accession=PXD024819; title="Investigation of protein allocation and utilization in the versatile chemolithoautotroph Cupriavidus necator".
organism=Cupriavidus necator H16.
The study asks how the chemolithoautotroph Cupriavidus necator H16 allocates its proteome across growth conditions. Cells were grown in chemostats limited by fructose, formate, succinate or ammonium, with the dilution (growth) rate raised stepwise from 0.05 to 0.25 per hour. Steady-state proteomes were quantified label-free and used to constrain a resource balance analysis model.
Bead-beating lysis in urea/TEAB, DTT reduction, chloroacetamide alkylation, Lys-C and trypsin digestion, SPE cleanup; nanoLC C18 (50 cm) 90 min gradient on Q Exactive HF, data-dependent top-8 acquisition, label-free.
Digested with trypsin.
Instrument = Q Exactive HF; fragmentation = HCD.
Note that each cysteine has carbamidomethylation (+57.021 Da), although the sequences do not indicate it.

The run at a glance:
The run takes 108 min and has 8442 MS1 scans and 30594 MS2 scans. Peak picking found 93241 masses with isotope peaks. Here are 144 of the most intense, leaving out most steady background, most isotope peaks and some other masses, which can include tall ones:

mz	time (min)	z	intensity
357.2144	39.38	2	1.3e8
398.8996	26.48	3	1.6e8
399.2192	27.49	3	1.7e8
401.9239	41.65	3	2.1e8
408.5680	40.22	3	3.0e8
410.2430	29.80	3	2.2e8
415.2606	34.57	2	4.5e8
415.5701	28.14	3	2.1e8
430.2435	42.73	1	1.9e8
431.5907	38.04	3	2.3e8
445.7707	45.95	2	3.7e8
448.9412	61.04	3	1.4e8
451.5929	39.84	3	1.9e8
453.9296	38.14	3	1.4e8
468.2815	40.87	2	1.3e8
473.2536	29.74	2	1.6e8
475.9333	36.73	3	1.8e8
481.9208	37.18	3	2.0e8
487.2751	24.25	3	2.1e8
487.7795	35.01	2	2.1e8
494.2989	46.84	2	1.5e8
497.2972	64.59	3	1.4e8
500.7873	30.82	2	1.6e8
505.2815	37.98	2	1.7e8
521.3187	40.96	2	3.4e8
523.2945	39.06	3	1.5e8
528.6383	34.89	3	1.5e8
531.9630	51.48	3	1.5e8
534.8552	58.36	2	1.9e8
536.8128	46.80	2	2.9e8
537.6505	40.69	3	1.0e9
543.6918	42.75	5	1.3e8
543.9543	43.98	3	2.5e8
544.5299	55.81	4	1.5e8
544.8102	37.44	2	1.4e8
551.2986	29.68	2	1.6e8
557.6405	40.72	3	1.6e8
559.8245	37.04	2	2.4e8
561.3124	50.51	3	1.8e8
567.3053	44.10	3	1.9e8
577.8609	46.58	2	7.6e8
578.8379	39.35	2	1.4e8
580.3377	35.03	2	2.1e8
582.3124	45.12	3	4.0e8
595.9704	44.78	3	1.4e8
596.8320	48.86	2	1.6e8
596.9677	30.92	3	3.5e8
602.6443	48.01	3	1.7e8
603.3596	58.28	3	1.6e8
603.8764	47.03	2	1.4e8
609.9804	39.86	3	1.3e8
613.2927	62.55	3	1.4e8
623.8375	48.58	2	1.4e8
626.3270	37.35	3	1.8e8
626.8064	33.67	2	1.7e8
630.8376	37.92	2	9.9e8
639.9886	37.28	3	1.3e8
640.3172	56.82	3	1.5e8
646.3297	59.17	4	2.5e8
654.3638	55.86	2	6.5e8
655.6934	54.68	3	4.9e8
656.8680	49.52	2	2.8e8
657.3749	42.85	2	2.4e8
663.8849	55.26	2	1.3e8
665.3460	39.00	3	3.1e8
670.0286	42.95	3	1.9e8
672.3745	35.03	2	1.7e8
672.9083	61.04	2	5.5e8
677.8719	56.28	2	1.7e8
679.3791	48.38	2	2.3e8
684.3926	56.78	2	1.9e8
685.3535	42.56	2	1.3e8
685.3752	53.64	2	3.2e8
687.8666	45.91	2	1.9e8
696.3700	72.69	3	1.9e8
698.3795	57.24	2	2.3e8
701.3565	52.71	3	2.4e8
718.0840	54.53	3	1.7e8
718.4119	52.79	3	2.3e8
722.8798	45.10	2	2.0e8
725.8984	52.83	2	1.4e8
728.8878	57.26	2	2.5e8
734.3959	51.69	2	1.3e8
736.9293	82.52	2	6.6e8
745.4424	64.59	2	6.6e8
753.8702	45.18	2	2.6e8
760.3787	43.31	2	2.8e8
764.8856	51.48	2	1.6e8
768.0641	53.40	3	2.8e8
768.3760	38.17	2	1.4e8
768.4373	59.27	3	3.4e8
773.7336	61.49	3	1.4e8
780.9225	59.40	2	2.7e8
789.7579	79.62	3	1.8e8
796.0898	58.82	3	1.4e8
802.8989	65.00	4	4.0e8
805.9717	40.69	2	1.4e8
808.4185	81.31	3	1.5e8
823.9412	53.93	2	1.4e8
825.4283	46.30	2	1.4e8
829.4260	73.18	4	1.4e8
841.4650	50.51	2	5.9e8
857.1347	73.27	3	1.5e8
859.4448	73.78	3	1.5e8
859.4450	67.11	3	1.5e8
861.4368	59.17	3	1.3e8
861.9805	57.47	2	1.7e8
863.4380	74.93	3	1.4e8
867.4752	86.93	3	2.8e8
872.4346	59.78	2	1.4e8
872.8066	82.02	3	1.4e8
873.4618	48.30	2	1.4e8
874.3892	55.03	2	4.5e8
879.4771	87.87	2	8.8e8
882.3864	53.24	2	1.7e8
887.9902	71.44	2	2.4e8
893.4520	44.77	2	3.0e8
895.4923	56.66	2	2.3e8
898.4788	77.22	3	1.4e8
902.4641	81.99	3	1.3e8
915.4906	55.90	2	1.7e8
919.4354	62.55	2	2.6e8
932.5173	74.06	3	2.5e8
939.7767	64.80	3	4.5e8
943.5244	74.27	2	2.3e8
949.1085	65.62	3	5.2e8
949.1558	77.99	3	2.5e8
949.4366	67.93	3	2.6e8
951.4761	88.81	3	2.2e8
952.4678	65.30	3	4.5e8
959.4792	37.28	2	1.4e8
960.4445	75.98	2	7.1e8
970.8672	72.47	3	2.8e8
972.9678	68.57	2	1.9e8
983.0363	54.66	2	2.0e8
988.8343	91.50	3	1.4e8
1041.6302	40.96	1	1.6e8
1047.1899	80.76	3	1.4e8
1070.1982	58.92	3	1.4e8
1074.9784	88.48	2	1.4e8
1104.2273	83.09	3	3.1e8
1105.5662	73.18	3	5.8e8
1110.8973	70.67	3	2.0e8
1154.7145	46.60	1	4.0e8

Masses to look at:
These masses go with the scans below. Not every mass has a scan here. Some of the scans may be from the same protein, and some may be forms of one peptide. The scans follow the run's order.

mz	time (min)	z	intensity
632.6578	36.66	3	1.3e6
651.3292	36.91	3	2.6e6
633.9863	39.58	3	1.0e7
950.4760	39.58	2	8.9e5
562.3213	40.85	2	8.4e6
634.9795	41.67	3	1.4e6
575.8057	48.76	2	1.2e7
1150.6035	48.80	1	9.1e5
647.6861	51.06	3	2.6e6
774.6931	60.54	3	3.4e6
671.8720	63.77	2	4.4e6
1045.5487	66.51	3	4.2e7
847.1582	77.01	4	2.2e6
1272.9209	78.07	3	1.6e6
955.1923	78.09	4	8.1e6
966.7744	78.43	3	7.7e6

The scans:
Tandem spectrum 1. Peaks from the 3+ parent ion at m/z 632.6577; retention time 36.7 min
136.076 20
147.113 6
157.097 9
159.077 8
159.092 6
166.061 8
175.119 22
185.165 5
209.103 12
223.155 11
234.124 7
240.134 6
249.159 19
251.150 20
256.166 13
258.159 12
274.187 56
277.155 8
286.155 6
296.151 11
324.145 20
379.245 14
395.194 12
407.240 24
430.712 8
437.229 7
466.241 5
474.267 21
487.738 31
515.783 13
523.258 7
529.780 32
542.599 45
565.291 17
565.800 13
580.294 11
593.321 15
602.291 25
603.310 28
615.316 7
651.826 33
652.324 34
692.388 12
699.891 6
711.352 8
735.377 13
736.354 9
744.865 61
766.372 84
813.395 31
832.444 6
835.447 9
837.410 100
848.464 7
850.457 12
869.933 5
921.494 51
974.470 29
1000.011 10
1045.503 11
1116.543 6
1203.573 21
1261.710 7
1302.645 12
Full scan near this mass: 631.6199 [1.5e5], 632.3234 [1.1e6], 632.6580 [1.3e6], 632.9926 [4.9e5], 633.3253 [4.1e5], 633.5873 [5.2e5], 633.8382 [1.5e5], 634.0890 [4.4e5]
Candidate: GVIHWVSAAHAYEAEVR via the M+1 peak
Conf.: 0.99
Other candidates: none in contention
Source protein: Glutamine--tRNA ligase (glnS, Q0K808)
Assignments: 136.076 immonium Y, 157.097 b(2), 159.077 SA internal, 159.092 immonium W, 175.119 y(1), 209.103 AH internal, 223.155 IH-CO internal, 251.150 IH internal, 258.159 WV-CO internal, 274.187 y(2), 286.155 WV internal, 296.151 HW-CO internal, 324.145 HW internal, 379.245 a(4), 407.240 b(4), 437.229 IHW internal, 474.267 y(4), 487.738 y(8) 2+, 523.258 y(9) 2+, 529.780 b(10) 2+, 542.599 y(14) 3+, 580.294 y(15) 3+, 593.321 b(5), 602.291 y(11) 2+, 603.310 y(5), 651.826 y(12) 2+, 652.324 y(12) 2+ 13C, 692.388 b(6), 711.352 b(13) 2+, 736.354 y(13)-NH3 2+, 744.865 y(13) 2+, 766.372 y(6), 813.395 y(14) 2+, 832.444 b(8)-H2O, 837.410 y(7), 850.457 b(8), 869.933 y(15) 2+, 921.494 b(9), 974.470 y(8), 1045.503 y(9), 1116.543 y(10), 1203.573 y(11), 1302.645 y(12)

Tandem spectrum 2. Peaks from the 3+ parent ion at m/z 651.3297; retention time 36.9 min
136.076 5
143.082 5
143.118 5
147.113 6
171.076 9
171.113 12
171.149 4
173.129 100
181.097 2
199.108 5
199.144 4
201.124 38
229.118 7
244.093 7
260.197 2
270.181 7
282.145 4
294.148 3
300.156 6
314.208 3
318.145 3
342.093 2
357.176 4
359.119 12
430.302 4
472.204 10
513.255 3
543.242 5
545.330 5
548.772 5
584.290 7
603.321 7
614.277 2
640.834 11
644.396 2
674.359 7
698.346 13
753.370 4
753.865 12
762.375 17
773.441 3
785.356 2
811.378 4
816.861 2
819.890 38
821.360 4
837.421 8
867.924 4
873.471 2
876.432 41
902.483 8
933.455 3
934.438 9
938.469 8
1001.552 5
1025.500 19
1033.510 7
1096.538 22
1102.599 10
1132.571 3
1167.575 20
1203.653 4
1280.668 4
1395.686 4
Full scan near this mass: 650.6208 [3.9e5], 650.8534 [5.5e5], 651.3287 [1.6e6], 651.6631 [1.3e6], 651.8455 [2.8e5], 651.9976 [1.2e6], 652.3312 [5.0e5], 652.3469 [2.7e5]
Candidate: SIIDQDLAASTYAGRQDK
Conf.: 0.99
Other candidates: none in contention
Source protein: Glutamine--tRNA ligase (glnS, Q0K808)
Assignments: 136.076 immonium Y, 143.082 AA internal, 147.113 y(1), 173.129 a(2), 201.124 b(2), 229.118 ID internal, 244.093 DQ internal, 300.156 DLA internal, 314.208 b(3), 357.176 IDQ internal, 359.119 DQD internal, 472.204 IDQD internal, 513.255 y(9) 2+, 548.772 y(10) 2+, 584.290 y(11) 2+, 603.321 y(5), 640.834 y(12) 2+, 674.359 y(6), 698.346 y(13) 2+, 753.370 y(14)-H2O 2+, 753.865 y(14)-NH3 2+, 762.375 y(14) 2+, 811.378 y(15)-NH3 2+, 819.890 y(15) 2+, 837.421 y(7), 867.924 y(16)-NH3 2+, 876.432 y(16) 2+, 938.469 y(8), 1025.500 y(9), 1096.538 y(10), 1167.575 y(11), 1280.668 y(12), 1395.686 y(13)

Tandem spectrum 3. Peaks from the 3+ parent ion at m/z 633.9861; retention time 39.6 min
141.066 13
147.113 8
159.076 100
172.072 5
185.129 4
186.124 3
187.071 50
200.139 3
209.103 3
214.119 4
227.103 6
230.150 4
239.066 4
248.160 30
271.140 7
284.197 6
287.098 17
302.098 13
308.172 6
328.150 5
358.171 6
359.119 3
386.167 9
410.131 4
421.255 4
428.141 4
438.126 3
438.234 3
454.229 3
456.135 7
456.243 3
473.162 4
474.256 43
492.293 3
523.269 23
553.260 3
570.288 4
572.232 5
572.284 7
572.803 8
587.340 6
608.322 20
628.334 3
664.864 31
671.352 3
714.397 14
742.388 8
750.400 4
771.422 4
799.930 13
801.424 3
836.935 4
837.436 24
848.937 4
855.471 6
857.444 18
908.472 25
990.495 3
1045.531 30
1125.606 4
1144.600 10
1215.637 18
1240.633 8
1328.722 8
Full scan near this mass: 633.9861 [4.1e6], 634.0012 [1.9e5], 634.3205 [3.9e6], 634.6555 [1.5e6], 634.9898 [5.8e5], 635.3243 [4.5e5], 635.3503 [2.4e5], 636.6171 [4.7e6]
Candidate: DADGNVIAVHASYLPETK
Conf.: 0.99
Other candidates: none in contention
Source protein: Glutamine--tRNA ligase (glnS, Q0K808)
Assignments: 147.113 y(1), 159.076 a(2), 172.072 GN internal, 185.129 IA internal, 186.124 NV-CO internal, 187.071 b(2), 209.103 HA internal, 214.119 NV internal, 227.103 PE internal, 230.150 y(2)-H2O, 248.160 y(2), 271.140 GNV internal, 284.197 VIA internal, 287.098 DGN internal, 302.098 b(3), 308.172 AVH internal, 328.150 PET internal, 359.119 b(4), 386.167 DGNV internal, 421.255 IAVH internal, 456.135 b(5)-NH3, 456.243 y(4)-H2O, 473.162 b(5), 474.256 y(4), 523.269 y(9) 2+, 572.232 b(6), 572.803 y(10) 2+, 587.340 y(5), 608.322 y(11) 2+, 664.864 y(12) 2+, 714.397 y(13) 2+, 750.400 y(6), 771.422 y(14) 2+, 799.930 y(15) 2+, 837.436 y(7), 848.937 y(16)-NH3 2+, 857.444 y(16) 2+, 908.472 y(8), 1045.531 y(9), 1144.600 y(10), 1215.637 y(11), 1328.722 y(12)

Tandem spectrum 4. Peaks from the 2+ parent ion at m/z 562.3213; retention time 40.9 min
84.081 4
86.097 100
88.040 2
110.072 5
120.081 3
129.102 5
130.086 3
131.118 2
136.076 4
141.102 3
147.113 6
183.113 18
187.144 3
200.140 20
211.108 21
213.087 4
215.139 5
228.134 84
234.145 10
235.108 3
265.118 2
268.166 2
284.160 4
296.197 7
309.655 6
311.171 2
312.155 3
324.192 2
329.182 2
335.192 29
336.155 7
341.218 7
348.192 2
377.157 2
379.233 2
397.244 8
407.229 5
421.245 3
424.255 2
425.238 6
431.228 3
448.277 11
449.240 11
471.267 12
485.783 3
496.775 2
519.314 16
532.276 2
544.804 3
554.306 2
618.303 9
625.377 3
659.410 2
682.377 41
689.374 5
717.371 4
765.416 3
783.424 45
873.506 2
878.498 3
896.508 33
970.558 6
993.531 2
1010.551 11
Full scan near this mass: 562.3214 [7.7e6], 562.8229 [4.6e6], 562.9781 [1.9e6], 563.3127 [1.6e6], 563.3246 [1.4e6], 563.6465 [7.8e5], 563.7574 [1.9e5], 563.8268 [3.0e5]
Candidate: LNLTYAITSK
Conf.: 0.99
Other candidates: none in contention
Source protein: Glutamine--tRNA ligase (glnS, Q0K808)
Assignments: 84.081 immonium K-NH3, 86.097 immonium L/I, 129.102 y(1)-H2O, 130.086 y(1)-NH3, 136.076 immonium Y, 147.113 y(1), 187.144 LT-CO internal, 200.140 a(2), 211.108 b(2)-NH3, 215.139 LT internal, 228.134 b(2), 234.145 y(2), 235.108 YA internal, 265.118 TY internal, 311.171 NLT-H2O internal, 324.192 b(3)-NH3, 329.182 NLT internal, 335.192 y(3), 336.155 TYA internal, 341.218 b(3), 348.192 YAI internal, 424.255 b(4)-H2O, 425.238 b(4)-NH3, 448.277 y(4), 449.240 LTYA internal, 496.775 y(9)-H2O 2+, 519.314 y(5), 682.377 y(6), 765.416 y(7)-H2O, 783.424 y(7), 878.498 y(8)-H2O, 896.508 y(8), 993.531 y(9)-NH3, 1010.551 y(9)
Further peaks fit a co-eluting peptide: RSAGVM[Oxidation]VPDVATLVQK/3 at m/z 562.98, with 471.267 b(5), 618.303 b(6), 659.410 y(6), 717.371 b(7), 873.506 y(8), 970.558 y(9)

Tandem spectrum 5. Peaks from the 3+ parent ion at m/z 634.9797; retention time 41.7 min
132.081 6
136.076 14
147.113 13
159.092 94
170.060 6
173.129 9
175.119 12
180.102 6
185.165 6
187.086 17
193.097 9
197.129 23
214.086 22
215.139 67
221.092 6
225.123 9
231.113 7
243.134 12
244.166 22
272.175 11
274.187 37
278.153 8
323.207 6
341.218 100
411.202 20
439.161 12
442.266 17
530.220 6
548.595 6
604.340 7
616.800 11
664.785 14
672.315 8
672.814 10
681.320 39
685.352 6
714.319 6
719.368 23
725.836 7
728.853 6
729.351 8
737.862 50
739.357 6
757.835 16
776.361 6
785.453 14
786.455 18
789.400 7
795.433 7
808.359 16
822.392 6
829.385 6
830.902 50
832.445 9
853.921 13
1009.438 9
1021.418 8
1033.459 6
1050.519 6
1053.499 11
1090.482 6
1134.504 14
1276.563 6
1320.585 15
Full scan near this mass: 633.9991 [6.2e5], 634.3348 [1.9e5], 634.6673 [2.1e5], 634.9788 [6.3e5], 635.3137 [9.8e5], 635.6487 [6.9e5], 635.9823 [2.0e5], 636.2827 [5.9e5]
Candidate: ELWIEREDFNETPPK
Conf.: 0.99
Other candidates: none in contention
Source protein: Glutamine--tRNA ligase (glnS, Q0K808)
Assignments: 147.113 y(1), 159.092 immonium W, 215.139 a(2), 225.123 b(2)-H2O, 243.134 b(2), 244.166 y(2), 323.207 y(3)-H2O, 341.218 y(3), 411.202 b(3)-H2O, 442.266 y(4), 530.220 ERED internal, 616.800 y(10) 2+, 672.315 y(11)-H2O 2+, 672.814 y(11)-NH3 2+, 681.320 y(11) 2+, 685.352 y(6), 728.853 y(12)-H2O 2+, 729.351 y(12)-NH3 2+, 737.862 y(12) 2+, 822.392 y(13)-NH3 2+, 830.902 y(13) 2+, 1053.499 b(8)-H2O

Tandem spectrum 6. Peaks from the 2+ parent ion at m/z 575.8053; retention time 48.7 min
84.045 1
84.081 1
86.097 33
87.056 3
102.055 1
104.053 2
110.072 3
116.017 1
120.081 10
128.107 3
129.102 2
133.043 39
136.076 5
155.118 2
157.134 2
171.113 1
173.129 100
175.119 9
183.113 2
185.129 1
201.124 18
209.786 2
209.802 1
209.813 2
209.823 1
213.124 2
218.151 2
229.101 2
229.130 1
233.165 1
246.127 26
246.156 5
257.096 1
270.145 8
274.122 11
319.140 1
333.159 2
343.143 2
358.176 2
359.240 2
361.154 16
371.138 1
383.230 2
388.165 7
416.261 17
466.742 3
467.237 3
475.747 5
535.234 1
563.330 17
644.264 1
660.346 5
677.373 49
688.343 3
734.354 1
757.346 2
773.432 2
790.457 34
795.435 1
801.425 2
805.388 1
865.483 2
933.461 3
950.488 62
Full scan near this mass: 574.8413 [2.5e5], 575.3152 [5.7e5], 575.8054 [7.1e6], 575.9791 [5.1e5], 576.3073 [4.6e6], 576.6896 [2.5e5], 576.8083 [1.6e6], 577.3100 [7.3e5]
Candidate: SICLNFGLAR
Conf.: 0.99
Other candidates: none in contention
Source protein: Glutamine--tRNA ligase (glnS, Q0K808)
Assignments: 86.097 immonium L/I, 87.056 immonium N, 120.081 immonium F, 133.043 immonium C(cam), 157.134 LA-CO internal, 171.113 GL internal, 173.129 a(2), 175.119 y(1), 183.113 b(2)-H2O, 185.129 LA internal, 201.124 b(2), 229.130 y(2)-NH3, 246.127 IC-CO internal, 246.156 y(2), 274.122 IC internal, 319.140 NFG internal, 333.159 a(3), 343.143 b(3)-H2O, 359.240 y(3), 361.154 b(3), 388.165 CLN internal, 416.261 y(4), 467.237 y(8)-NH3 2+, 475.747 y(8) 2+, 535.234 CLNF internal, 563.330 y(5), 660.346 y(6)-NH3, 677.373 y(6), 773.432 y(7)-NH3, 790.457 y(7), 933.461 y(8)-NH3, 950.488 y(8)

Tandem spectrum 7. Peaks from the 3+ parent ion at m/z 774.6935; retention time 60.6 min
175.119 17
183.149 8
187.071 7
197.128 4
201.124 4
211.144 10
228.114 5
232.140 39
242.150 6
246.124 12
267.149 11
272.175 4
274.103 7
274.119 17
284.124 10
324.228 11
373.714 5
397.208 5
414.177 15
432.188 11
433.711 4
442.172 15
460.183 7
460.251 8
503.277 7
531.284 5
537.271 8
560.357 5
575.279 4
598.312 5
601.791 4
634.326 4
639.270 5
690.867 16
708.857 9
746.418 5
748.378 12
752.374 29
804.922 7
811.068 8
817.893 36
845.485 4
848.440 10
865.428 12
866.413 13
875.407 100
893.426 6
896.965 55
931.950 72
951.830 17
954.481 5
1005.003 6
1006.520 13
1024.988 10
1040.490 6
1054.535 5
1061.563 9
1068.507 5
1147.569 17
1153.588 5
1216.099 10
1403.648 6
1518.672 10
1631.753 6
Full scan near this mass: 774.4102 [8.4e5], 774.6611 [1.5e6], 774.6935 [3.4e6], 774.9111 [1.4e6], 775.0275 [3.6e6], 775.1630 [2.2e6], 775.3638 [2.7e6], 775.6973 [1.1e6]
Candidate: ADSWIDMSTLEGAVRDDLDGR
Conf.: 0.99
Other candidates: none in contention
Source protein: Glutamine--tRNA ligase (glnS, Q0K808)
Assignments: 175.119 y(1), 187.071 b(2), 232.140 y(2), 246.124 SW-CO internal, 274.103 b(3), 274.119 SW internal, 432.188 a(4), 442.172 b(4)-H2O, 460.183 b(4), 460.251 y(4), 537.271 y(10) 2+, 575.279 y(5), 601.791 y(11) 2+, 708.857 y(13) 2+, 752.374 y(14) 2+, 817.893 y(15) 2+, 875.407 y(16) 2+, 931.950 y(17) 2+, 1024.988 y(18) 2+, 1068.507 y(19) 2+

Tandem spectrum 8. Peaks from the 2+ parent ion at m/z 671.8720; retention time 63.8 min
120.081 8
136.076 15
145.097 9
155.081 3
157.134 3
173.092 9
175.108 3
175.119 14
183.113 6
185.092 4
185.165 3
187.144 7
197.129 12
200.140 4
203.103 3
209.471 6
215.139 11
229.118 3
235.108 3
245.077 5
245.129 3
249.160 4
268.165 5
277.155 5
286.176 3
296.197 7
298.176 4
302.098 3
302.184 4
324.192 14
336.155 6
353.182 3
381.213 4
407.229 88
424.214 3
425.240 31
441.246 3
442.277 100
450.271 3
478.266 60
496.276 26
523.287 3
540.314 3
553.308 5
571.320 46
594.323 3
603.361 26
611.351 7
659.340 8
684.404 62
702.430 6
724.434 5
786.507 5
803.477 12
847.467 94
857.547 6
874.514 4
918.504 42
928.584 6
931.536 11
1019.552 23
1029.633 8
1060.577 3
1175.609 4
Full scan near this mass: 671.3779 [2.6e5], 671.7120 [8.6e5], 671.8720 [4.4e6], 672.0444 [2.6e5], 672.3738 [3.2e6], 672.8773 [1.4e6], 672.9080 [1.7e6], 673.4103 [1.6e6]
Candidate: [Gln->pyro-Glu]-QVITAYLEPGLR
Conf.: 0.99
Other candidates: none in contention
Source protein: Glutamine--tRNA ligase (glnS, Q0K808)
Assignments: 136.076 immonium Y, 145.097 TA-CO internal, 155.081 PG internal, 173.092 TA internal, 175.119 y(1), 183.113 a(2), 187.144 IT-CO internal, 197.129 IT-H2O internal, 215.139 IT internal, 235.108 AY internal, 249.160 YL-CO internal, 268.165 PGL internal, 277.155 YL internal, 286.176 ITA internal, 296.197 a(3), 324.192 b(3), 336.155 TAY internal, 407.229 b(4)-H2O, 425.240 b(4), 442.277 y(4), 478.266 b(5)-H2O, 496.276 b(5), 553.308 y(5)-H2O, 571.320 y(5), 659.340 b(6), 684.404 y(6), 847.467 y(7), 918.504 y(8), 1019.552 y(9)

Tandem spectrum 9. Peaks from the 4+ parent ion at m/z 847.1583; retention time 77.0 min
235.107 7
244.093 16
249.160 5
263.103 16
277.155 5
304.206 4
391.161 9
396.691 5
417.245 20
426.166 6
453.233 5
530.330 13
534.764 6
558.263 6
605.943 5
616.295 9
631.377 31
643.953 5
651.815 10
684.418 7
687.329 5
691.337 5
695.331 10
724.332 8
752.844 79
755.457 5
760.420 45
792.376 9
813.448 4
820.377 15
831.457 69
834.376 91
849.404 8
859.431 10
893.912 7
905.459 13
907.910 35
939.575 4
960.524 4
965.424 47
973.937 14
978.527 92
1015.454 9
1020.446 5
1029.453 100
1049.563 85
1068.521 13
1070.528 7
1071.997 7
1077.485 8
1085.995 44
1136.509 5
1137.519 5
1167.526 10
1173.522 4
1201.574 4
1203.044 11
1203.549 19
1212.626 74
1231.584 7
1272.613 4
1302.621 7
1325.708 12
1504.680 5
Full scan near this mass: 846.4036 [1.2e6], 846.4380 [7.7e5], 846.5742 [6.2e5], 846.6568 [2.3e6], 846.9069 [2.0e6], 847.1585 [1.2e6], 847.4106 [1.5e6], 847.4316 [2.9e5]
Candidate: DGTRQPHLYYASDYFDQLYAFAETLIER via the M+3 peak
Conf.: 0.99
Other candidates: none in contention
Source protein: Glutamine--tRNA ligase (glnS, Q0K808)
Assignments: 235.107 YA internal, 244.093 DQ internal, 249.160 LY-CO internal, 263.103 FD internal, 277.155 LY internal, 391.161 FDQ internal, 396.691 b(7) 2+, 417.245 y(3), 426.166 DYF internal, 453.233 b(8) 2+, 530.330 y(4), 534.764 b(9) 2+, 558.263 b(5), 616.295 b(10) 2+, 631.377 y(5), 643.953 b(16) 3+, 651.815 b(11) 2+, 695.331 b(12) 2+, 724.332 b(18) 3+, 752.844 b(13) 2+, 760.420 y(6), 792.376 b(7), 813.448 y(7)-H2O, 831.457 y(7), 834.376 b(14) 2+, 905.459 b(8), 907.910 b(15) 2+, 965.424 b(16) 2+, 978.527 y(8), 1020.446 b(17)-H2O 2+, 1029.453 b(17) 2+, 1049.563 y(9), 1068.521 b(9), 1077.485 b(18)-NH3 2+, 1085.995 b(18) 2+, 1167.526 b(19) 2+, 1203.044 b(20) 2+, 1203.549 b(20) 2+ 13C, 1212.626 y(10), 1231.584 b(10), 1302.621 b(11), 1325.708 y(11), 1504.680 b(13)

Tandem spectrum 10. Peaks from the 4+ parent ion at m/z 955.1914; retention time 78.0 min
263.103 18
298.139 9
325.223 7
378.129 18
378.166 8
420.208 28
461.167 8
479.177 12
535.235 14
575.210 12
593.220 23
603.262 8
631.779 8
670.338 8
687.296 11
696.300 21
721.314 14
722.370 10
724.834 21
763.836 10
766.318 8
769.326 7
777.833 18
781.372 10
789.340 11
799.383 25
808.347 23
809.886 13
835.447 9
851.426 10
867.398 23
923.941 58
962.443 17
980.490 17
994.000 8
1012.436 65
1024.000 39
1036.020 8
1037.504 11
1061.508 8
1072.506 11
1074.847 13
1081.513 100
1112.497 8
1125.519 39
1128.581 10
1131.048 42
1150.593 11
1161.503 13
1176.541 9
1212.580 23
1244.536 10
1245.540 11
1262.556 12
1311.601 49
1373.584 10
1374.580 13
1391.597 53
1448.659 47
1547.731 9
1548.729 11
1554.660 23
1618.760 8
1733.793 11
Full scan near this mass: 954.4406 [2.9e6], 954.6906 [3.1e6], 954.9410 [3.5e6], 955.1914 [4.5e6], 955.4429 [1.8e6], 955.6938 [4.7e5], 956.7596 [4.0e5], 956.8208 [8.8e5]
Candidate: FDDTNPVKEDTEYVDSIIDAVHWLGFSWDSEGK via the M+3 peak
Conf.: 0.99
Other candidates: none in contention
Source protein: Glutamine--tRNA ligase (glnS, Q0K808)
Assignments: 263.103 b(2), 325.223 PVK internal, 378.129 b(3), 378.166 YVD internal, 420.208 y(4), 461.167 b(4)-H2O, 479.177 b(4), 535.235 y(5), 575.210 b(5)-H2O, 593.220 b(5), 631.779 b(11) 2+, 670.338 PVKEDT internal, 687.296 b(12)-H2O 2+, 696.300 b(12) 2+, 721.314 y(6), 724.834 y(12) 2+, 769.326 b(13)-NH3 2+, 777.833 b(13) 2+, 789.340 b(7), 808.347 y(7), 809.886 y(14) 2+, 867.398 y(15) 2+, 923.941 y(16) 2+, 980.490 y(17) 2+, 1012.436 y(9), 1024.000 y(18) 2+, 1072.506 y(19)-H2O 2+, 1074.847 y(28) 3+, 1081.513 y(19) 2+, 1125.519 y(10), 1131.048 y(20) 2+, 1161.503 b(10), 1212.580 y(21) 2+, 1244.536 b(11)-H2O, 1245.540 b(11)-H2O 13C, 1262.556 b(11), 1311.601 y(11), 1373.584 b(12)-H2O, 1374.580 b(12)-NH3, 1391.597 b(12), 1448.659 y(12), 1547.731 y(13), 1548.729 y(13) 13C, 1554.660 b(13), 1618.760 y(14), 1733.793 y(15)

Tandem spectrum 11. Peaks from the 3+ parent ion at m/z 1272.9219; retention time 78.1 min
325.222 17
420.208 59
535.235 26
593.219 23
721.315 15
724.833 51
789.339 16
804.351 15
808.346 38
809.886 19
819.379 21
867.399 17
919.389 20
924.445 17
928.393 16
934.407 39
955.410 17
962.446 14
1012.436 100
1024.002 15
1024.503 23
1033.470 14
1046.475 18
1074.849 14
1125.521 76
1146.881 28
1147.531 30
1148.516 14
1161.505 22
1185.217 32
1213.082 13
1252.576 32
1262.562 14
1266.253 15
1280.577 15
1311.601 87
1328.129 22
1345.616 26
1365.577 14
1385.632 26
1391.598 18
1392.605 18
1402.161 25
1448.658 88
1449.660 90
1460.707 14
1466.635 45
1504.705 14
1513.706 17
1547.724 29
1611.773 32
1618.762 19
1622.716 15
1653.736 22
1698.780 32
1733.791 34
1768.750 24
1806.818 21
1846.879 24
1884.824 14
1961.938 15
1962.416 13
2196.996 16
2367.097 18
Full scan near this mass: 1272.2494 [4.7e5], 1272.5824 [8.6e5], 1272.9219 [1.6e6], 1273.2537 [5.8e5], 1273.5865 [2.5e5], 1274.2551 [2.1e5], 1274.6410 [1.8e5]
Candidate: FDDTNPVKEDTEYVDSIIDAVHWLGFSWDSEGK via the M+2 peak
Conf.: 0.99
Other candidates: none in contention
Source protein: Glutamine--tRNA ligase (glnS, Q0K808)
Assignments: 325.222 PVK internal, 420.208 y(4), 535.235 y(5), 593.219 b(5), 721.315 y(6), 724.833 y(12) 2+, 789.339 b(7), 808.346 y(7), 809.886 y(14) 2+, 867.399 y(15) 2+, 919.389 b(16)-H2O 2+, 928.393 b(16) 2+, 955.410 y(8), 1012.436 y(9), 1024.002 y(18) 2+, 1024.503 y(18) 2+ 13C, 1046.475 b(9), 1125.521 y(10), 1161.505 b(10), 1252.576 b(22) 2+, 1262.562 b(11), 1266.253 prec-H2O 3+, 1311.601 y(11), 1345.616 b(23) 2+, 1391.598 b(12), 1392.605 b(12) 13C, 1402.161 b(24) 2+, 1448.658 y(12), 1449.660 y(25) 2+, 1504.705 y(26)-H2O 2+, 1513.706 y(26) 2+, 1547.724 y(13), 1611.773 y(28) 2+, 1618.762 y(14), 1653.736 b(14), 1733.791 y(15), 1768.750 b(15), 1846.879 y(16), 2196.996 b(19), 2367.097 b(21)

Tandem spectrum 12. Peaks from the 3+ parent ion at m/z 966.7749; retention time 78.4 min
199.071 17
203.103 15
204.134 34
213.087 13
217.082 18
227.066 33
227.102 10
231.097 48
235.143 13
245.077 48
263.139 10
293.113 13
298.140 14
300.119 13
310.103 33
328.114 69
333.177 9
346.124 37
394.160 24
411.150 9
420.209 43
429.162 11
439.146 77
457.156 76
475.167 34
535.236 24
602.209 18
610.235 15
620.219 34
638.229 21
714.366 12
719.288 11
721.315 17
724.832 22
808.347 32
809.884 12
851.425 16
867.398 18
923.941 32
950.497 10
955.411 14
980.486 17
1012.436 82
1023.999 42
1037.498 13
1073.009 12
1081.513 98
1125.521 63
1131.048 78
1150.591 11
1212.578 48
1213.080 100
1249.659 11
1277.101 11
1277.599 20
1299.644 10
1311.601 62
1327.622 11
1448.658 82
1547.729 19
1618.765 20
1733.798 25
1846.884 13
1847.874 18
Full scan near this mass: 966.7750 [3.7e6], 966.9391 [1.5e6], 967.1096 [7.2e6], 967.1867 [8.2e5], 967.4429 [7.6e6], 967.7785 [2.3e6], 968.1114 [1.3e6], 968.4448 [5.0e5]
Candidate: EDTEYVDSIIDAVHWLGFSWDSEGK
Conf.: 0.99
Other candidates: none in contention
Source protein: Glutamine--tRNA ligase (glnS, Q0K808)
Assignments: 203.103 TE-CO internal, 204.134 y(2), 213.087 TE-H2O internal, 217.082 a(2), 227.066 b(2)-H2O, 231.097 TE internal, 235.143 YV-CO internal, 245.077 b(2), 263.139 YV internal, 293.113 EY internal, 328.114 b(3)-H2O, 333.177 y(3), 346.124 b(3), 394.160 TEY internal, 420.209 y(4), 457.156 b(4)-H2O, 475.167 b(4), 535.236 y(5), 610.235 a(5), 620.219 b(5)-H2O, 638.229 b(5), 719.288 b(6)-H2O, 721.315 y(6), 724.832 y(12) 2+, 808.347 y(7), 809.884 y(14) 2+, 867.398 y(15) 2+, 923.941 y(16) 2+, 955.411 y(8), 980.486 y(17) 2+, 1012.436 y(9), 1023.999 y(18) 2+, 1073.009 y(19)-NH3 2+, 1081.513 y(19) 2+, 1125.521 y(10), 1131.048 y(20) 2+, 1212.578 y(21) 2+, 1213.080 y(21) 2+ 13C, 1277.101 y(22) 2+, 1277.599 y(22) 2+ 13C, 1311.601 y(11), 1327.622 y(23) 2+, 1448.658 y(12), 1547.729 y(13), 1618.765 y(14), 1733.798 y(15), 1846.884 y(16), 1847.874 y(16) 13C

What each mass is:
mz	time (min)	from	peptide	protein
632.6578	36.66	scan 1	GVIHWVSAAHAYEAEVR via the M+1 peak	glnS
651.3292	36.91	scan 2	SIIDQDLAASTYAGRQDK	glnS
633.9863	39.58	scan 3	DADGNVIAVHASYLPETK	glnS
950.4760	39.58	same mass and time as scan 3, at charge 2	DADGNVIAVHASYLPETK	glnS
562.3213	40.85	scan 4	LNLTYAITSK	glnS
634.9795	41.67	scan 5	ELWIEREDFNETPPK	glnS
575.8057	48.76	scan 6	SICLNFGLAR	glnS
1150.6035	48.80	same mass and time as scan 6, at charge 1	SICLNFGLAR	glnS
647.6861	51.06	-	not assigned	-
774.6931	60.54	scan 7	ADSWIDMSTLEGAVRDDLDGR	glnS
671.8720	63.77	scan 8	[Gln->pyro-Glu]-QVITAYLEPGLR	glnS
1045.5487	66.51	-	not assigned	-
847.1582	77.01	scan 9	DGTRQPHLYYASDYFDQLYAFAETLIER via the M+3 peak	glnS
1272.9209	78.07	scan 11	FDDTNPVKEDTEYVDSIIDAVHWLGFSWDSEGK via the M+2 peak	glnS
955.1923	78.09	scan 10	FDDTNPVKEDTEYVDSIIDAVHWLGFSWDSEGK via the M+3 peak	glnS
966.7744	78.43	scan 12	EDTEYVDSIIDAVHWLGFSWDSEGK	glnS

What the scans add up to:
- Scans 1, 2, 3, 4, 5, 6, 7, 8, 9, 10, 11 and 12: 11 peptides of Glutamine--tRNA ligase (glnS, Q0K808). These scans cover residues 20-37, 64-73, 83-143, 293-302, 350-370, 417-431, 458-475, 488-504 and 532-543 of its 585 residues.